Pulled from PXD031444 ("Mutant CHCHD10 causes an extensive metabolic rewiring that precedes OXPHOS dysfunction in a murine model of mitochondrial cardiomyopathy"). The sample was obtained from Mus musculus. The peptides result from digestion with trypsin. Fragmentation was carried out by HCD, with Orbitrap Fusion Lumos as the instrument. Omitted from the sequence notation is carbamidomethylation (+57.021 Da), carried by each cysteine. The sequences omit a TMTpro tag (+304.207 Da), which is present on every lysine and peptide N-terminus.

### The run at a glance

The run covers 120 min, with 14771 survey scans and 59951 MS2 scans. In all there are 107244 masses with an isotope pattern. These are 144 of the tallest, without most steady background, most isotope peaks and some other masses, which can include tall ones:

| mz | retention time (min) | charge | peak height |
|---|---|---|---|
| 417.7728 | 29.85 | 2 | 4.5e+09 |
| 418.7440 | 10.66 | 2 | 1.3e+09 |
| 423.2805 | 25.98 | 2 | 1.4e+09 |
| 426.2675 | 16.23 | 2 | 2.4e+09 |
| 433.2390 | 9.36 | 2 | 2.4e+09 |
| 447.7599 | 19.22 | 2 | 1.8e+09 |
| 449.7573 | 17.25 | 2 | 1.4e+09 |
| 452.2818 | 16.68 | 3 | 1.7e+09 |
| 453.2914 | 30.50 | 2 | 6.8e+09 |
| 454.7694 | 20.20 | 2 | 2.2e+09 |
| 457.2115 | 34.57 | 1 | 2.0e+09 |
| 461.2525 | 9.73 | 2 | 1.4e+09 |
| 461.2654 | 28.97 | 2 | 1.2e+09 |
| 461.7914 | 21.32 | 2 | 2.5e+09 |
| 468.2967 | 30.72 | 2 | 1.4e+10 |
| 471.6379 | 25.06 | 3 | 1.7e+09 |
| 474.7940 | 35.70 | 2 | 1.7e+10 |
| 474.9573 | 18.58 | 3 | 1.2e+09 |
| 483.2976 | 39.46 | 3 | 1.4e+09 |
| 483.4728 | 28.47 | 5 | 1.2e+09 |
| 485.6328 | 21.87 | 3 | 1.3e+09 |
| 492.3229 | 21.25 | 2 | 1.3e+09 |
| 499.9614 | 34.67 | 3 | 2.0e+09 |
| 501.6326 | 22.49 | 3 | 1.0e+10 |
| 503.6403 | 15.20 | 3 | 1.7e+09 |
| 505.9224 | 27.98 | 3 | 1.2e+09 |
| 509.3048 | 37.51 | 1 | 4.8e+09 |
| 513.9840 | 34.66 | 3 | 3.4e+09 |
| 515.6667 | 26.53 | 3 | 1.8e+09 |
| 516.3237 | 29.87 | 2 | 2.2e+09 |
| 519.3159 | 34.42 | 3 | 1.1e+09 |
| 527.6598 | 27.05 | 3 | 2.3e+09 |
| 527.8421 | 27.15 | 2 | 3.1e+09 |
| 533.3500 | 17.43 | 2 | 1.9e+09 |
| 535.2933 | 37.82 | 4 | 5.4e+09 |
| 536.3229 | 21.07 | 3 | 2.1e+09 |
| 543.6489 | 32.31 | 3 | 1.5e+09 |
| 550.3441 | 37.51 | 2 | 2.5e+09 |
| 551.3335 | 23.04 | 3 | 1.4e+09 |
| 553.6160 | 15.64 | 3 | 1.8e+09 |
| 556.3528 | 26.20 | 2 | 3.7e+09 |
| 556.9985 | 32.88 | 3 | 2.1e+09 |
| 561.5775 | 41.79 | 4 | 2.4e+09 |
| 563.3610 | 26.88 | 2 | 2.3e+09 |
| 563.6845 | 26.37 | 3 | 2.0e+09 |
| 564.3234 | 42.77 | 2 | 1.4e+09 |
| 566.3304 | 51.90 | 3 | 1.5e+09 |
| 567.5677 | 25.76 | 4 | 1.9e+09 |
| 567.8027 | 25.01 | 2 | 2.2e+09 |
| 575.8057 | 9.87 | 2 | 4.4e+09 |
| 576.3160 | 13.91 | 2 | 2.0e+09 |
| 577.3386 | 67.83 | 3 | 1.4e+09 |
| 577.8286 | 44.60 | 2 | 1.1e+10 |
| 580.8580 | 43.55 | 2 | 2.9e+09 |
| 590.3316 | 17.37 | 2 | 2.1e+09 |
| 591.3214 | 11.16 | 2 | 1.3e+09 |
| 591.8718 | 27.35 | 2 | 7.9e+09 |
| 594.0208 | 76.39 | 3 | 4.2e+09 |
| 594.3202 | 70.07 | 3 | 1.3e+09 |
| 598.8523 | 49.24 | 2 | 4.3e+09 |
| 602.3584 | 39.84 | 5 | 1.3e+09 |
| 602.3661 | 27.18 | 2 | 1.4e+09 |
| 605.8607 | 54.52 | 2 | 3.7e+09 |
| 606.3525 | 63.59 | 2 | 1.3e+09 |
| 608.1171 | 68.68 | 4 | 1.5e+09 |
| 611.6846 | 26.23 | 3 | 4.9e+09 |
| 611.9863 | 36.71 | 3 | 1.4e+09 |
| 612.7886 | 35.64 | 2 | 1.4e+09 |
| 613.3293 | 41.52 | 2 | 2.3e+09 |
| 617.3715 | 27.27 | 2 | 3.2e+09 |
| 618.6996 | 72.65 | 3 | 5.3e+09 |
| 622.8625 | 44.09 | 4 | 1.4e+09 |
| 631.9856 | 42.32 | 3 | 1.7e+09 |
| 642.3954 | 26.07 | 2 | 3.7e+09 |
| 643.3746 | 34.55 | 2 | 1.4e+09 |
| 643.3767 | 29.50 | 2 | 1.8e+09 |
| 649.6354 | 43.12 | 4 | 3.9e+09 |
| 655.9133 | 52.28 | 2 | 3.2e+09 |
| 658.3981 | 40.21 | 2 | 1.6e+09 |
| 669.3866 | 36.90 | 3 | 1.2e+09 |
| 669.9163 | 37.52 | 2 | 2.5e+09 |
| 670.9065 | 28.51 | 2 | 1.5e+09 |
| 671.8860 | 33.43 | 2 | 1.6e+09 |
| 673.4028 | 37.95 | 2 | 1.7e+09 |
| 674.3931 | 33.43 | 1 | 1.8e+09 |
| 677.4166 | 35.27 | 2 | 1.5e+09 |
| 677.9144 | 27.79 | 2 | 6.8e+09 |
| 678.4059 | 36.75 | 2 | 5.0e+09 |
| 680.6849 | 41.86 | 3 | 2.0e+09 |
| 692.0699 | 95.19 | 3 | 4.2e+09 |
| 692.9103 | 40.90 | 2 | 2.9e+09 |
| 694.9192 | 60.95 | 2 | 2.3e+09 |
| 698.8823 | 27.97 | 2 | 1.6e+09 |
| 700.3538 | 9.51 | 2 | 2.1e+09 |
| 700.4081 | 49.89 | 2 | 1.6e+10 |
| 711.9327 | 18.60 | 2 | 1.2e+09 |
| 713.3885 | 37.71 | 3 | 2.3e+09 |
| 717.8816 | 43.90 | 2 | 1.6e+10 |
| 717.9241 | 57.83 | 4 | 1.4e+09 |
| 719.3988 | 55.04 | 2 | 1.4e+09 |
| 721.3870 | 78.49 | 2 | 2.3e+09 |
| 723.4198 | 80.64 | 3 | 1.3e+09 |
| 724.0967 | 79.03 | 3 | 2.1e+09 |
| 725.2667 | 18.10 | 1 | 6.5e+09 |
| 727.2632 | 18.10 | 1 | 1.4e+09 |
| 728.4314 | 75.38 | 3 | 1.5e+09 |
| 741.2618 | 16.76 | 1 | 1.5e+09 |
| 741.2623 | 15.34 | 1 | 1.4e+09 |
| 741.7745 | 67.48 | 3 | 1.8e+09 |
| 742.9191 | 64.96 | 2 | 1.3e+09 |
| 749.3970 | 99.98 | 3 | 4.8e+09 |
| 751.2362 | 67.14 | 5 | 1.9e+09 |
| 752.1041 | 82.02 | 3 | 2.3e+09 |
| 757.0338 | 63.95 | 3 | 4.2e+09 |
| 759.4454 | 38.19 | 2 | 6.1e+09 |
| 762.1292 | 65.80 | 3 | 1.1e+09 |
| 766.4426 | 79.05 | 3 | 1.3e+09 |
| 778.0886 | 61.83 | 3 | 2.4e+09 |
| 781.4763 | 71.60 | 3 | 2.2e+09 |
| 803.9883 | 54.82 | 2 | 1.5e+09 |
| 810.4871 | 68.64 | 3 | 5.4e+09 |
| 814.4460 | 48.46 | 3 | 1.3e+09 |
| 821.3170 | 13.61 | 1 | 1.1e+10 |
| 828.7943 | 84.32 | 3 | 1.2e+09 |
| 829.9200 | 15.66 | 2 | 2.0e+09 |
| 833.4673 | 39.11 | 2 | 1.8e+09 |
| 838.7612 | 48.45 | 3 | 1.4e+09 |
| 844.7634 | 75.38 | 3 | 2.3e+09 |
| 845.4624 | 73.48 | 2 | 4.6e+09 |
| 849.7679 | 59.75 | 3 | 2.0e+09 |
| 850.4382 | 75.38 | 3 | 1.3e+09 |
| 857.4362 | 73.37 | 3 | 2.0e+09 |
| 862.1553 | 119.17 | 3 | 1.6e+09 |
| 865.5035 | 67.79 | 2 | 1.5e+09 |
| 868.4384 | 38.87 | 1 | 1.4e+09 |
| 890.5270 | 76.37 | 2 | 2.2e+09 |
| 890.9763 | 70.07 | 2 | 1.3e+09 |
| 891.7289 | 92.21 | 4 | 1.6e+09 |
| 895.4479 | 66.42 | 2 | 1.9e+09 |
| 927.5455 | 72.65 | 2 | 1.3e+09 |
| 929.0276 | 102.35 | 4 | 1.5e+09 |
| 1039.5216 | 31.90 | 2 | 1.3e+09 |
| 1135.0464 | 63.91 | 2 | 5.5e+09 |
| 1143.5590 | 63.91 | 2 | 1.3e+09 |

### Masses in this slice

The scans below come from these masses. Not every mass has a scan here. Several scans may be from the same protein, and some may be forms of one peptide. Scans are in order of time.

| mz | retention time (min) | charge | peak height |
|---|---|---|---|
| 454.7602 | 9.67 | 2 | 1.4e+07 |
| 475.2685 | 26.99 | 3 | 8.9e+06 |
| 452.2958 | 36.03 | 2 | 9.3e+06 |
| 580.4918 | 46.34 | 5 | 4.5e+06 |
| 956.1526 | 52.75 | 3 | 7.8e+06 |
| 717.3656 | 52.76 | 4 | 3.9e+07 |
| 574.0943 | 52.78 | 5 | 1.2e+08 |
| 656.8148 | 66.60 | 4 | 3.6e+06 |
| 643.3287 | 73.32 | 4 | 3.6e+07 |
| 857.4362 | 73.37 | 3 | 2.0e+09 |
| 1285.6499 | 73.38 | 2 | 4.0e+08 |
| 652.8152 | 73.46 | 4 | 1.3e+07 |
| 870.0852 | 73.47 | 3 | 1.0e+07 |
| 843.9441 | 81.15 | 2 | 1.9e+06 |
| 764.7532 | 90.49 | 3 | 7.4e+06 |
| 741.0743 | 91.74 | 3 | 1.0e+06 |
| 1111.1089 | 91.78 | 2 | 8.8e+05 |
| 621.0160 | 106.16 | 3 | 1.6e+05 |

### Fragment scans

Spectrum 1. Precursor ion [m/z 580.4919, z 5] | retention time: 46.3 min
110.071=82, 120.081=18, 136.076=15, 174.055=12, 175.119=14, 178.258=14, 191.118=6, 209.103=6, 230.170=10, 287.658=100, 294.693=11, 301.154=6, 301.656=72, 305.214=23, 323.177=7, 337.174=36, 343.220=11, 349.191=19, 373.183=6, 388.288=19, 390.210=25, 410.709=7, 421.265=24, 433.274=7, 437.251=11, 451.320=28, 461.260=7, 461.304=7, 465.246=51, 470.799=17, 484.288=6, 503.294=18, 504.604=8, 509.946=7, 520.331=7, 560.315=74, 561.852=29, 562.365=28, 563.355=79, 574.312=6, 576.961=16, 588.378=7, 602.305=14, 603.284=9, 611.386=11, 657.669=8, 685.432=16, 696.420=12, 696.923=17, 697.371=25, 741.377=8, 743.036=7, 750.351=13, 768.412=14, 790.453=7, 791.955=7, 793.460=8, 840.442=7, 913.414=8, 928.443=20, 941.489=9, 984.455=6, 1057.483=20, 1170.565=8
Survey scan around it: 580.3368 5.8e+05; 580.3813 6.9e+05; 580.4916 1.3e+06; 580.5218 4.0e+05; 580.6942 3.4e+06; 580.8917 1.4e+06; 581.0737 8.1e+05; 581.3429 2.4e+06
Assignment: CHAFEKEW[Dioxidation]IECAHGIGGTR
Assignment confidence: probable
Protein: NADH dehydrogenase [ubiquinone] iron-sulfur protein 5 (Ndufs5, Q99LY9)
Matched peaks: 175.119: y1+ | 390.210: y4+ | 503.294: y5+ | 560.315: y6+ | 697.371: y7+ | 349.191: y7++ | 768.412: y8+ | 928.443: y9+ | 1057.483: y10+ | 1170.565: y11+ | 465.246: b1+ | 602.305: b2+ | 301.656: b2++ | 337.174: b3++ | 410.709: b4++ | 461.260: b6+++ | 576.961: b8+++ | 657.669: b10+++ | 373.183: y4-NH3+ | 437.251: a1+ | 574.312: a2+ | 209.103: HA internal | 110.071: Imm-H | 120.081: Imm-F | 305.214: cleaved tag

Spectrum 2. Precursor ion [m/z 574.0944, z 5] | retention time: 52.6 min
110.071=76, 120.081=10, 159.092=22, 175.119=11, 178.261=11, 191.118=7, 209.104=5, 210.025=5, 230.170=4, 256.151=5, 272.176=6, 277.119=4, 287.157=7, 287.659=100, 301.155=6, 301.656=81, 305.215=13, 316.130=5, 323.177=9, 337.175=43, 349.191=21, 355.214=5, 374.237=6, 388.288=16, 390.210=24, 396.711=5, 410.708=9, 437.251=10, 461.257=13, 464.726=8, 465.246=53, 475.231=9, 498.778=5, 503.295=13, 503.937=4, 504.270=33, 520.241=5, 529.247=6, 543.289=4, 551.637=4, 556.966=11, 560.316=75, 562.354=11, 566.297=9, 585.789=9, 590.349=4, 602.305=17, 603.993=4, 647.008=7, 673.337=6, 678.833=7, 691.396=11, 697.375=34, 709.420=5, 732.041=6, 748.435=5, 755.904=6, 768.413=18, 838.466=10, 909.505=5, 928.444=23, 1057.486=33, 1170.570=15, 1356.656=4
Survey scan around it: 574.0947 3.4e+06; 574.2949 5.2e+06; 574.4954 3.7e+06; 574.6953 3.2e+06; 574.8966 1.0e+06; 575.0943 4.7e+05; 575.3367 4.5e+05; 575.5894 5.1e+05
Relative to scan 1, the neutral mass is about 31.99 Da lighter. Shared peaks include scan 1's y5+, y6+, y7+, y7++, y8+, y9+, y10+ and y11+. Moved by the same mass, divided by the ion's charge: scan 1's b8+++ to 566.297, b10+++ to 647.008.
Assignment: CHAFEKEWIECAHGIGGTR
Assignment confidence: confident
Protein: NADH dehydrogenase [ubiquinone] iron-sulfur protein 5 (Ndufs5, Q99LY9)
Matched peaks: 175.119: y1+ | 390.210: y4+ | 503.295: y5+ | 560.316: y6+ | 697.375: y7+ | 349.191: y7++ | 768.413: y8+ | 928.444: y9+ | 464.726: y9++ | 1057.486: y10+ | 529.247: y10++ | 1170.570: y11+ | 585.789: y11++ | 1356.656: y12+ | 678.833: y12++ | 732.041: y16+++ | 465.246: b1+ | 602.305: b2+ | 301.656: b2++ | 673.337: b3+ | 337.175: b3++ | 410.708: b4++ | 475.231: b5++ | 461.257: b6+++ | 755.904: b7++ | 504.270: b7+++ | 566.297: b8+++ | 603.993: b9+++ | 647.008: b10+++ | 543.289: y6-NH3+ | 520.241: y10-H2O++ | 437.251: a1+ | 209.104: HA internal | 277.119: FE internal | 316.130: EW internal | 562.354: EK internal | 691.396: EKE internal | 709.420: FEK internal | 748.435: KEW internal | 838.466: FEKE internal | 110.071: Imm-H | 120.081: Imm-F | 159.092: Imm-W | 305.215: cleaved tag

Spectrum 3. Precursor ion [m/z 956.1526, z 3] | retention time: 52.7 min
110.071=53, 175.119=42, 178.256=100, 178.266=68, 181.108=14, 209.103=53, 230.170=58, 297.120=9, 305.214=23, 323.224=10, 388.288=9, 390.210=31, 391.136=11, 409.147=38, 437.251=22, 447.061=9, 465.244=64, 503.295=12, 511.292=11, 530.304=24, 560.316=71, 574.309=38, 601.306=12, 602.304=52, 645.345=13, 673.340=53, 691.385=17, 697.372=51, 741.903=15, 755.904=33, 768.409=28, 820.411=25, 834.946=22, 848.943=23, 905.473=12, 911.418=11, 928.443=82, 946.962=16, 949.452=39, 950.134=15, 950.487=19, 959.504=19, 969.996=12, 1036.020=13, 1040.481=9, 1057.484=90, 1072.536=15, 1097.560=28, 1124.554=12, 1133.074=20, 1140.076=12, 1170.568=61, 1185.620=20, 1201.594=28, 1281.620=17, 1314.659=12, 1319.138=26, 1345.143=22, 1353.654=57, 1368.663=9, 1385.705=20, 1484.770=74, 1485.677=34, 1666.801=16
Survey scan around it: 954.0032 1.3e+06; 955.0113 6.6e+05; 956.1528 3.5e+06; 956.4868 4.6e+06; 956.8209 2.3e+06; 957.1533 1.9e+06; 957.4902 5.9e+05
Same neutral mass as scan 2, in a different charge state and at about the same time. Recurring here: that scan's y4+, y5+, y6+, y7+, y8+, y9+, y10+ and y11+.
Assignment: CHAFEKEWIECAHGIGGTR
Assignment confidence: confident
Protein: NADH dehydrogenase [ubiquinone] iron-sulfur protein 5 (Ndufs5, Q99LY9)
Matched peaks: 175.119: y1+ | 390.210: y4+ | 503.295: y5+ | 560.316: y6+ | 697.372: y7+ | 768.409: y8+ | 928.443: y9+ | 1057.484: y10+ | 1170.568: y11+ | 1485.677: y13+ | 959.504: y14++ | 1097.560: y16++ | 1133.074: y17++ | 1201.594: y18++ | 465.244: b1+ | 602.304: b2+ | 673.340: b3+ | 820.411: b4+ | 949.452: b5+ | 691.385: b6++ | 755.904: b7++ | 848.943: b8++ | 905.473: b9++ | 969.996: b10++ | 911.418: y9-NH3+ | 1124.554: y17-NH3++ | 437.251: a1+ | 574.309: a2+ | 645.345: a3+ | 950.134: p-H2O+++ | 950.487: p-NH3+++ | 181.108: HA-CO internal | 209.103: HA internal | 110.071: Imm-H | 305.214: cleaved tag

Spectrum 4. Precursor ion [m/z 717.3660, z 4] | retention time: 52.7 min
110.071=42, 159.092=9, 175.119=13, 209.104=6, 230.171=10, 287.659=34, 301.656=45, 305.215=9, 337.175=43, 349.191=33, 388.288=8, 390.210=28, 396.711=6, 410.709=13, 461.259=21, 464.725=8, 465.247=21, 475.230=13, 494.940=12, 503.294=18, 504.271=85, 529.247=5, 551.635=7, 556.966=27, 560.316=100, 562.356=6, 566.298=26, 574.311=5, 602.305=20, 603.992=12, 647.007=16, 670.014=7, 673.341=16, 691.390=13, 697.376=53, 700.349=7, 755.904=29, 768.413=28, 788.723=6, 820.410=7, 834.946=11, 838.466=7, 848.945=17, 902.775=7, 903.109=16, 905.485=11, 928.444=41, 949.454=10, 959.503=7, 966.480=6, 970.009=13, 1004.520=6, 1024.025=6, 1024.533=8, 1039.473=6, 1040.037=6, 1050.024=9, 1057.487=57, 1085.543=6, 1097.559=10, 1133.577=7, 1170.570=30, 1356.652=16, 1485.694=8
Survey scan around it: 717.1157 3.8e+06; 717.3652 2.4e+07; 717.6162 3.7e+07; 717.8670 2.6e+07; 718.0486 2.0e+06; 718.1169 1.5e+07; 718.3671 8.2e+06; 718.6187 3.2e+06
The same neutral mass as scan 2, in a different charge state and at about the same time. The peaks in common include that scan's y7++, y8+, y9+, y9++, y10+, y10++, y11+ and y12+.
Assignment: CHAFEKEWIECAHGIGGTR
Assignment confidence: confident
Protein: NADH dehydrogenase [ubiquinone] iron-sulfur protein 5 (Ndufs5, Q99LY9)
Matched peaks: 175.119: y1+ | 390.210: y4+ | 503.294: y5+ | 560.316: y6+ | 697.376: y7+ | 349.191: y7++ | 768.413: y8+ | 928.444: y9+ | 464.725: y9++ | 1057.487: y10+ | 529.247: y10++ | 1170.570: y11+ | 1356.652: y12+ | 1485.694: y13+ | 959.503: y14++ | 1024.025: y15++ | 1097.559: y16++ | 465.247: b1+ | 602.305: b2+ | 301.656: b2++ | 673.341: b3+ | 337.175: b3++ | 820.410: b4+ | 410.709: b4++ | 949.454: b5+ | 475.230: b5++ | 461.259: b6+++ | 755.904: b7++ | 504.271: b7+++ | 848.945: b8++ | 566.298: b8+++ | 905.485: b9++ | 603.992: b9+++ | 970.009: b10++ | 647.007: b10+++ | 1050.024: b11++ | 700.349: b11+++ | 1085.543: b12++ | 788.723: b14+++ | 1039.473: y10-H2O+ | 574.311: a2+ | 209.104: HA internal | 562.356: EK internal | 838.466: FEKE internal | 110.071: Imm-H | 159.092: Imm-W | 305.215: cleaved tag | 1024.533: y15++ M+1

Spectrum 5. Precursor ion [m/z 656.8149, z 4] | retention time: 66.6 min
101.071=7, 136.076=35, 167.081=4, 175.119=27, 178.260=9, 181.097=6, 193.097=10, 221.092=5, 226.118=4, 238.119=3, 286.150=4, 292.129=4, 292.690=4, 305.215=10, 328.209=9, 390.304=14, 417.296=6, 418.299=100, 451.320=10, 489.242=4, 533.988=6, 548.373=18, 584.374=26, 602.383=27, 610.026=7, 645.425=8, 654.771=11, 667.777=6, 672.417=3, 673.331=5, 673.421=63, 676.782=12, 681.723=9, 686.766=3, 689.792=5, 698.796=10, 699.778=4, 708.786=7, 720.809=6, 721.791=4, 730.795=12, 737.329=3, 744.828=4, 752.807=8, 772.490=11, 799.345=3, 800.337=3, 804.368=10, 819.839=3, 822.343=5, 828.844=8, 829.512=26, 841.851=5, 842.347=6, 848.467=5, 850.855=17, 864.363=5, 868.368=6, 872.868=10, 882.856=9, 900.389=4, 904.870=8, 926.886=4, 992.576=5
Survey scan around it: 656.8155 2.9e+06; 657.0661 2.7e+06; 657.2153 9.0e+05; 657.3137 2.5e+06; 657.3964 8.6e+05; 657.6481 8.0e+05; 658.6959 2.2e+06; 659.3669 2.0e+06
Assignment: IPSAVGYQPTLATDMGTM[Oxidation]QER + a calcium ion in place of two protons (+37.947 Da) (site open)
Assignment confidence: likely
Competing matches: IPSAVGYQPTLATDM[Oxidation]GTMQER + a calcium ion in place of two protons (+37.947 Da) (site open), unlikely
Protein: ATP synthase F(1) complex catalytic subunit beta, mitochondrial (Atp5f1b, P56480)
Matched peaks, assuming the first: 175.119: y1+ | 737.329: y6+ | 868.368: y7+ | 752.807: y13++ | 926.886: y16++ | 418.299: b1+ | 602.383: b3+ | 673.421: b4+ | 772.490: b5+ | 829.512: b6+ | 992.576: b7+ | 286.150: y2-H2O+ | 673.331: y6-CH4SO+ | 804.368: y7-CH4SO+ | 720.809: y13-CH4SO++ | 584.374: b3-H2O+ | 390.304: a1+ | 645.425: a4+ | 193.097: GY-CO internal | 221.092: GY internal | 226.118: QP internal | 292.129: YQ internal | 101.071: Imm-Q | 136.076: Imm-Y | 305.215: cleaved tag

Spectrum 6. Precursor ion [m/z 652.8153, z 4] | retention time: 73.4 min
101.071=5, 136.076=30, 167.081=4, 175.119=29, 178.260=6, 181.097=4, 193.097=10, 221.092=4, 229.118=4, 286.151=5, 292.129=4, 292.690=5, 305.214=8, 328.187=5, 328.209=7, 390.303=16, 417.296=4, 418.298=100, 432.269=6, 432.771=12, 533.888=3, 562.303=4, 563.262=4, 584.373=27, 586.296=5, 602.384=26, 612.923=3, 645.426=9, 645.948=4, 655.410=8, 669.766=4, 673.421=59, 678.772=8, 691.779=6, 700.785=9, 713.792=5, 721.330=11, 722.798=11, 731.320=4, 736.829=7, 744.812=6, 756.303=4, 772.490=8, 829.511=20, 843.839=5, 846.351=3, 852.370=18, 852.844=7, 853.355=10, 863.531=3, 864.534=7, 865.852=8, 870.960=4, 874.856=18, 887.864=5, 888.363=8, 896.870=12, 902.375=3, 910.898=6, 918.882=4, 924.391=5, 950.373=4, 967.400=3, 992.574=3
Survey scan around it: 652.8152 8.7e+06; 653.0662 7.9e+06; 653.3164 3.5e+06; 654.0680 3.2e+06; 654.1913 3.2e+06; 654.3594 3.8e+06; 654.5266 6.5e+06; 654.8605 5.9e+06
Assignment: IPSAVGYQPTLATDMGTMQER with a calcium ion in place of two protons (+37.947 Da) (unlocalised)
Assignment confidence: probable
Protein: ATP synthase F(1) complex catalytic subunit beta, mitochondrial (Atp5f1b, P56480)
Matched peaks: 175.119: y1+ | 563.262: y4+ | 721.330: y6+ | 852.370: y7+ | 744.812: y13++ | 918.882: y16++ | 418.298: b1+ | 602.384: b3+ | 673.421: b4+ | 772.490: b5+ | 829.511: b6+ | 992.574: b7+ | 286.151: y2-H2O+ | 584.373: b3-H2O+ | 655.410: b4-H2O+ | 390.303: a1+ | 645.426: a4+ | 193.097: GY-CO internal | 221.092: GY internal | 292.129: YQ internal | 101.071: Imm-Q | 136.076: Imm-Y | 305.214: cleaved tag

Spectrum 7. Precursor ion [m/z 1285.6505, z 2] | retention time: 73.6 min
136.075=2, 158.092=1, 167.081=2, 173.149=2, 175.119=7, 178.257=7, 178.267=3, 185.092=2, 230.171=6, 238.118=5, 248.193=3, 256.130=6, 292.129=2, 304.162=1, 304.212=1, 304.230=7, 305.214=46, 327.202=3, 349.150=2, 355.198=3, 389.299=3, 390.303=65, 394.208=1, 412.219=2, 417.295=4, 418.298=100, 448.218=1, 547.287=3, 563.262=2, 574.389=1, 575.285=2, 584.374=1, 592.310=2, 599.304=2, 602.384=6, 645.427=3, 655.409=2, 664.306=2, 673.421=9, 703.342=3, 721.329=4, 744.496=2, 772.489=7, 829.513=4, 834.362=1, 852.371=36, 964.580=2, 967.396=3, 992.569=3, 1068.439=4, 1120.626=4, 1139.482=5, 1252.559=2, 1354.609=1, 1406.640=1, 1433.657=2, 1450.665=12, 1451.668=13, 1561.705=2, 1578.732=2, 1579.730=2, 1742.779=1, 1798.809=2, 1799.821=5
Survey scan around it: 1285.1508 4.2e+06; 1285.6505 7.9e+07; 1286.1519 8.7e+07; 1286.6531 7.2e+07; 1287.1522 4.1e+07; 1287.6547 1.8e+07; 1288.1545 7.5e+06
Relative to scan 6, this peptide measures about 37.95 Da lighter. Shared peaks include scan 6's b4+, b5+, b6+, b7+, y1+, y4+, y6+ and y7+.
Assignment: IPSAVGYQPTLATDMGTMQER
Assignment confidence: confident
Protein: ATP synthase F(1) complex catalytic subunit beta, mitochondrial (Atp5f1b, P56480)
Matched peaks: 175.119: y1+ | 304.162: y2+ | 563.262: y4+ | 664.306: y5+ | 721.329: y6+ | 852.371: y7+ | 967.396: y8+ | 1068.439: y9+ | 1139.482: y10+ | 1252.559: y11+ | 1450.665: y13+ | 1578.732: y14+ | 1798.809: y16+ | 418.298: b1+ | 602.384: b3+ | 673.421: b4+ | 772.489: b5+ | 829.513: b6+ | 992.569: b7+ | 1120.626: b8+ | 158.092: y1-NH3+ | 834.362: y7-H2O+ | 1561.705: y14-NH3+ | 584.374: b3-H2O+ | 655.409: b4-H2O+ | 390.303: a1+ | 574.389: a3+ | 645.427: a4+ | 744.496: a5+ | 964.580: a7+ | 167.081: PS-H2O internal | 185.092: PS internal | 238.118: PSA-H2O internal | 256.130: PSA internal | 292.129: YQ internal | 349.150: GYQ internal | 355.198: PSAV internal | 412.219: PSAVG internal | 448.218: VGYQ internal | 575.285: PSAVGY internal | 599.304: PTLATD internal | 136.075: Imm-Y | 305.214: cleaved tag | 1451.668: y13+ M+1 | 1579.730: y14+ M+1

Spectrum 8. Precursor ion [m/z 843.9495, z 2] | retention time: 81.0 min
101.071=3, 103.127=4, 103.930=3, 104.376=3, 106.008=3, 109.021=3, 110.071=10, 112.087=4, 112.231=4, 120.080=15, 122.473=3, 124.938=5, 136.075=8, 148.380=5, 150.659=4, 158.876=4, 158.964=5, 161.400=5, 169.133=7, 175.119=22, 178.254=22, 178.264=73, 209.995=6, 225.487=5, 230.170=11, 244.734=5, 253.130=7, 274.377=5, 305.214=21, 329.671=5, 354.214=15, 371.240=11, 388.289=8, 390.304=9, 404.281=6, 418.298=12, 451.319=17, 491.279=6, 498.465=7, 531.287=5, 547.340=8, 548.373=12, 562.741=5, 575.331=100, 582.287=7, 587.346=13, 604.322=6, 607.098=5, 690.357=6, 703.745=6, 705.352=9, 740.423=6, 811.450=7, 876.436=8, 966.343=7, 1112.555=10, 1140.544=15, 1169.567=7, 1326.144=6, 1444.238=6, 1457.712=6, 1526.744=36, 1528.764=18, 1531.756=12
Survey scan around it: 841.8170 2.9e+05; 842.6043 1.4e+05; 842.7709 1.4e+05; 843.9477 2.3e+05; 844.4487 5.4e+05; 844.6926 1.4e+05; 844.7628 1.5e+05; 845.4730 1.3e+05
Assignment: IEYTWDGFPVR
Assignment confidence: confident
Protein: UPF0462 protein C4orf33 homolog (D3Ertd751e, Q8BGN2)
Matched peaks: 175.119: y1+ | 371.240: y3+ | 575.331: y5+ | 690.357: y6+ | 876.436: y7+ | 1140.544: y9+ | 418.298: b1+ | 547.340: b2+ | 811.450: b4+ | 1112.555: b6+ | 354.214: y3-NH3+ | 390.304: a1+ | 112.087: Imm-R-NH3 | 120.080: Imm-F | 136.075: Imm-Y | 305.214: cleaved tag

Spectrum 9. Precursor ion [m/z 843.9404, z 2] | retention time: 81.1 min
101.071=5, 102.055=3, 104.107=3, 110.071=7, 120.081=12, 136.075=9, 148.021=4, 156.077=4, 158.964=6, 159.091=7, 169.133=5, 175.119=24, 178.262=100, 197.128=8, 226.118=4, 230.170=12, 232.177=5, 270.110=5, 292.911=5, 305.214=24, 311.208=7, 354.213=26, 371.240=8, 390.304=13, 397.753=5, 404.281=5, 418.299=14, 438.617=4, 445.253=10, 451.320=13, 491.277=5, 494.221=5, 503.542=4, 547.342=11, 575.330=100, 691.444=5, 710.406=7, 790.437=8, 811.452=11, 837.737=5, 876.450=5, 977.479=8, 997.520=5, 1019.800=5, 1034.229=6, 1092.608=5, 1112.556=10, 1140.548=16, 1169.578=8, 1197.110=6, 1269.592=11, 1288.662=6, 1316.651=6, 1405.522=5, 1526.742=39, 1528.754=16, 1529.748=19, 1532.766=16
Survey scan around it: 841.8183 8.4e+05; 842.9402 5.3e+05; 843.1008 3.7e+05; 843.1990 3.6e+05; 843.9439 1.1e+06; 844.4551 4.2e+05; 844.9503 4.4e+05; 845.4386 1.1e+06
The same precursor as scan 8 and at about the same time. Shared peaks include scan 8's b1+, b2+, b4+, b6+, y1+, y3+, y5+ and y9+.
Assignment: IEYTWDGFPVR
Assignment confidence: probable
Protein: UPF0462 protein C4orf33 homolog (D3Ertd751e, Q8BGN2)
Matched peaks: 175.119: y1+ | 371.240: y3+ | 575.330: y5+ | 977.479: y8+ | 1140.548: y9+ | 1269.592: y10+ | 418.299: b1+ | 547.342: b2+ | 710.406: b3+ | 811.452: b4+ | 1112.556: b6+ | 1169.578: b7+ | 1316.651: b8+ | 354.213: y3-NH3+ | 390.304: a1+ | 169.133: PV-CO internal | 197.128: PV internal | 102.055: Imm-E | 120.081: Imm-F | 136.075: Imm-Y | 159.091: Imm-W | 305.214: cleaved tag

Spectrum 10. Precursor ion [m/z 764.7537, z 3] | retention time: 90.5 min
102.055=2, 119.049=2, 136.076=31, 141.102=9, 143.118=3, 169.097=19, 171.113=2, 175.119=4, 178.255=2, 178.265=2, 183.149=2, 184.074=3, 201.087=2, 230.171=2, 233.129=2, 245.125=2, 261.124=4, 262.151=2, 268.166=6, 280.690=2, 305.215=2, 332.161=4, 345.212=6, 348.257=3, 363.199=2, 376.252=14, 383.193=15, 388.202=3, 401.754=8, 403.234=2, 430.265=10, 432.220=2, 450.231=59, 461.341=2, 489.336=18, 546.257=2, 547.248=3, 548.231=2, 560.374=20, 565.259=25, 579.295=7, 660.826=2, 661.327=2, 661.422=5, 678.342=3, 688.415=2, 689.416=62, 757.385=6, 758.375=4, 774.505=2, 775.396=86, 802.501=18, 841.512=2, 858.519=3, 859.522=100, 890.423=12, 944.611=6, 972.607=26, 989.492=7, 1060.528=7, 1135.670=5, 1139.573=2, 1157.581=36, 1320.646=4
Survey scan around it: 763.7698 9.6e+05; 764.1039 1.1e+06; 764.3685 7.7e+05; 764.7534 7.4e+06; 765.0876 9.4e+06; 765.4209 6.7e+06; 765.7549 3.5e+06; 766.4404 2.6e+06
Assignment: AIAELGIYPAVDPLDSTSR
Assignment confidence: confident
Protein: ATP synthase F(1) complex catalytic subunit beta, mitochondrial (Atp5f1b, P56480)
Matched peaks: 175.119: y1+ | 262.151: y2+ | 363.199: y3+ | 450.231: y4+ | 565.259: y5+ | 678.342: y6+ | 775.396: y7+ | 388.202: y7++ | 890.423: y8+ | 989.492: y9+ | 1060.528: y10+ | 1157.581: y11+ | 579.295: y11++ | 1320.646: y12+ | 660.826: y12++ | 376.252: b1+ | 489.336: b2+ | 560.374: b3+ | 689.416: b4+ | 802.501: b5+ | 859.522: b6+ | 972.607: b7+ | 1135.670: b8+ | 245.125: y2-NH3+ | 432.220: y4-H2O+ | 547.248: y5-H2O+ | 548.231: y5-NH3+ | 757.385: y7-H2O+ | 758.375: y7-NH3+ | 1139.573: y11-H2O+ | 841.512: b6-H2O+ | 348.257: a1+ | 461.341: a2+ | 661.422: a4+ | 774.505: a5+ | 944.611: a7+ | 141.102: PA-CO internal | 143.118: LG-CO internal | 169.097: PA internal | 171.113: LG internal | 201.087: AE internal | 233.129: YP-CO internal | 261.124: YP internal | 268.166: PAV internal | 332.161: YPA internal | 383.193: PAVD internal | 102.055: Imm-E | 136.076: Imm-Y | 305.215: cleaved tag | 661.327: y12++ M+1

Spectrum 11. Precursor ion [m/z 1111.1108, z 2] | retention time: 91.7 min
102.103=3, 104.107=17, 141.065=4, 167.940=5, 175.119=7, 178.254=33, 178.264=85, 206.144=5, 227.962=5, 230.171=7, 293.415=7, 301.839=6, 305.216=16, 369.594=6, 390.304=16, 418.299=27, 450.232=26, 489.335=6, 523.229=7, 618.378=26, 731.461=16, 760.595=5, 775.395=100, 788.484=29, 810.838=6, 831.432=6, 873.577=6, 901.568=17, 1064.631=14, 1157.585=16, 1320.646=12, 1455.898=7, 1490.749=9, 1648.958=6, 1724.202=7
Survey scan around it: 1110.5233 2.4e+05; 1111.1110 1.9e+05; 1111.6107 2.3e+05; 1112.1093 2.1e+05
Relative to scan 10, the neutral mass is about 71.03 Da lighter. Recurring here: that scan's y1+, y4+, y7+, y11+ and y12+. Shifted by that mass: scan 10's b2+ to 418.299 (b1+ here), b3+ to 489.335 (b2+ here), b4+ to 618.378 (b3+ here), b5+ to 731.461 (b4+ here), b6+ to 788.484 (b5+ here).
Assignment: IAELGIYPAVDPLDSTSR
Assignment confidence: confident
Protein: ATP synthase F(1) complex catalytic subunit beta, mitochondrial (Atp5f1b, P56480)
Matched peaks: 175.119: y1+ | 450.232: y4+ | 775.395: y7+ | 1157.585: y11+ | 1320.646: y12+ | 1490.749: y14+ | 418.299: b1+ | 489.335: b2+ | 618.378: b3+ | 731.461: b4+ | 788.484: b5+ | 901.568: b6+ | 1064.631: b7+ | 390.304: a1+ | 873.577: a6+ | 305.216: cleaved tag

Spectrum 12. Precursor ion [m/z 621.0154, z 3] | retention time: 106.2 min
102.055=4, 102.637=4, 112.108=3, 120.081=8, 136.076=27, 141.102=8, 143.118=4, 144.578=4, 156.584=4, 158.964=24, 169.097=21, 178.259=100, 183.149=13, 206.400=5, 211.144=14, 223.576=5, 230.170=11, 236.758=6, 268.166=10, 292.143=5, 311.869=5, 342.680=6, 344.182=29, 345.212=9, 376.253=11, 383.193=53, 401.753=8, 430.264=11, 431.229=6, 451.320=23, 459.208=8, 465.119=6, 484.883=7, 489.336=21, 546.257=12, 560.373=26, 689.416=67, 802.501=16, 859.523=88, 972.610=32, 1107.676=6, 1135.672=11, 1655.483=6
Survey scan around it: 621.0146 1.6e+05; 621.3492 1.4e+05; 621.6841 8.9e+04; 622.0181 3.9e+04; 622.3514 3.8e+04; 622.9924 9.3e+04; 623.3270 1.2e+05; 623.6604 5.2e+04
Compared with scan 10, this peptide measures about 431.21 Da lighter. Shared peaks include scan 10's b1+, b2+, b3+, b4+, b5+, b6+, b7+ and b8+. Moved by the same mass: scan 10's y7+ to 344.182 (y3+ here), y8+ to 459.208 (y4+ here).
Assignment: AIAELGIYPAVDPLD
Assignment confidence: confident
Protein: ATP synthase F(1) complex catalytic subunit beta, mitochondrial (Atp5f1b, P56480)
Matched peaks: 344.182: y3+ | 459.208: y4+ | 376.253: b1+ | 489.336: b2+ | 560.373: b3+ | 689.416: b4+ | 802.501: b5+ | 859.523: b6+ | 972.610: b7+ | 1135.672: b8+ | 1107.676: a8+ | 141.102: PA-CO internal | 169.097: PA internal | 183.149: PL-CO internal | 211.144: PL internal | 268.166: PAV internal | 383.193: PAVD internal | 431.229: GIYP internal | 102.055: Imm-E | 136.076: Imm-Y

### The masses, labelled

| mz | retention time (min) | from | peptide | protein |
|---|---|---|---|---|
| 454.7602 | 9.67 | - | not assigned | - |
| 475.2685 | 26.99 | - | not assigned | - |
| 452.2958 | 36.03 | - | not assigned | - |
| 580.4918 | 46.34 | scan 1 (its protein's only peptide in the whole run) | CHAFEKEW[Dioxidation]IECAHGIGGTR | Ndufs5 (rests on one peptide) |
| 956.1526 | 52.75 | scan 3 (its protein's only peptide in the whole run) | CHAFEKEWIECAHGIGGTR | Ndufs5 (rests on one peptide) |
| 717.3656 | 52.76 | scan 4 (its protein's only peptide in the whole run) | CHAFEKEWIECAHGIGGTR | Ndufs5 (rests on one peptide) |
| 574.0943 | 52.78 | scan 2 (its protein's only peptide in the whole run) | CHAFEKEWIECAHGIGGTR | Ndufs5 (rests on one peptide) |
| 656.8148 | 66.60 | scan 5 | IPSAVGYQPTLATDMGTM[Oxidation]QER with a calcium ion in place of two protons (+37.947 Da); the site is not settled (site uncertain) | Atp5f1b |
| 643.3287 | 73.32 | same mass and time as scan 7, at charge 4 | IPSAVGYQPTLATDMGTMQER | Atp5f1b |
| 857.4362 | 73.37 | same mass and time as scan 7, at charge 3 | IPSAVGYQPTLATDMGTMQER | Atp5f1b |
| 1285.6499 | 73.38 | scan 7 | IPSAVGYQPTLATDMGTMQER | Atp5f1b |
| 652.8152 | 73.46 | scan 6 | IPSAVGYQPTLATDMGTMQER plus a calcium ion in place of two protons (+37.947 Da), site not determined | Atp5f1b |
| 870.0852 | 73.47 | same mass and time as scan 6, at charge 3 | IPSAVGYQPTLATDMGTMQER + a calcium ion in place of two protons (+37.947 Da) (site open) | Atp5f1b |
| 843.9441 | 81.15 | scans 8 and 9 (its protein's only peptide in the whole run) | IEYTWDGFPVR | D3Ertd751e (rests on one peptide) |
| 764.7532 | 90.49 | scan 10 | AIAELGIYPAVDPLDSTSR | Atp5f1b |
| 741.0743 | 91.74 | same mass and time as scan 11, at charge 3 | IAELGIYPAVDPLDSTSR | Atp5f1b |
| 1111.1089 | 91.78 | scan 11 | IAELGIYPAVDPLDSTSR | Atp5f1b |
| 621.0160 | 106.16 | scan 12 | AIAELGIYPAVDPLD | Atp5f1b |

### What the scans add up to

- Scans 5, 6, 7, 10, 11 and 12: 4 peptides of ATP synthase F(1) complex catalytic subunit beta, mitochondrial (Atp5f1b, P56480). These scans cover residues 325-345 and 388-406 of its 529 residues.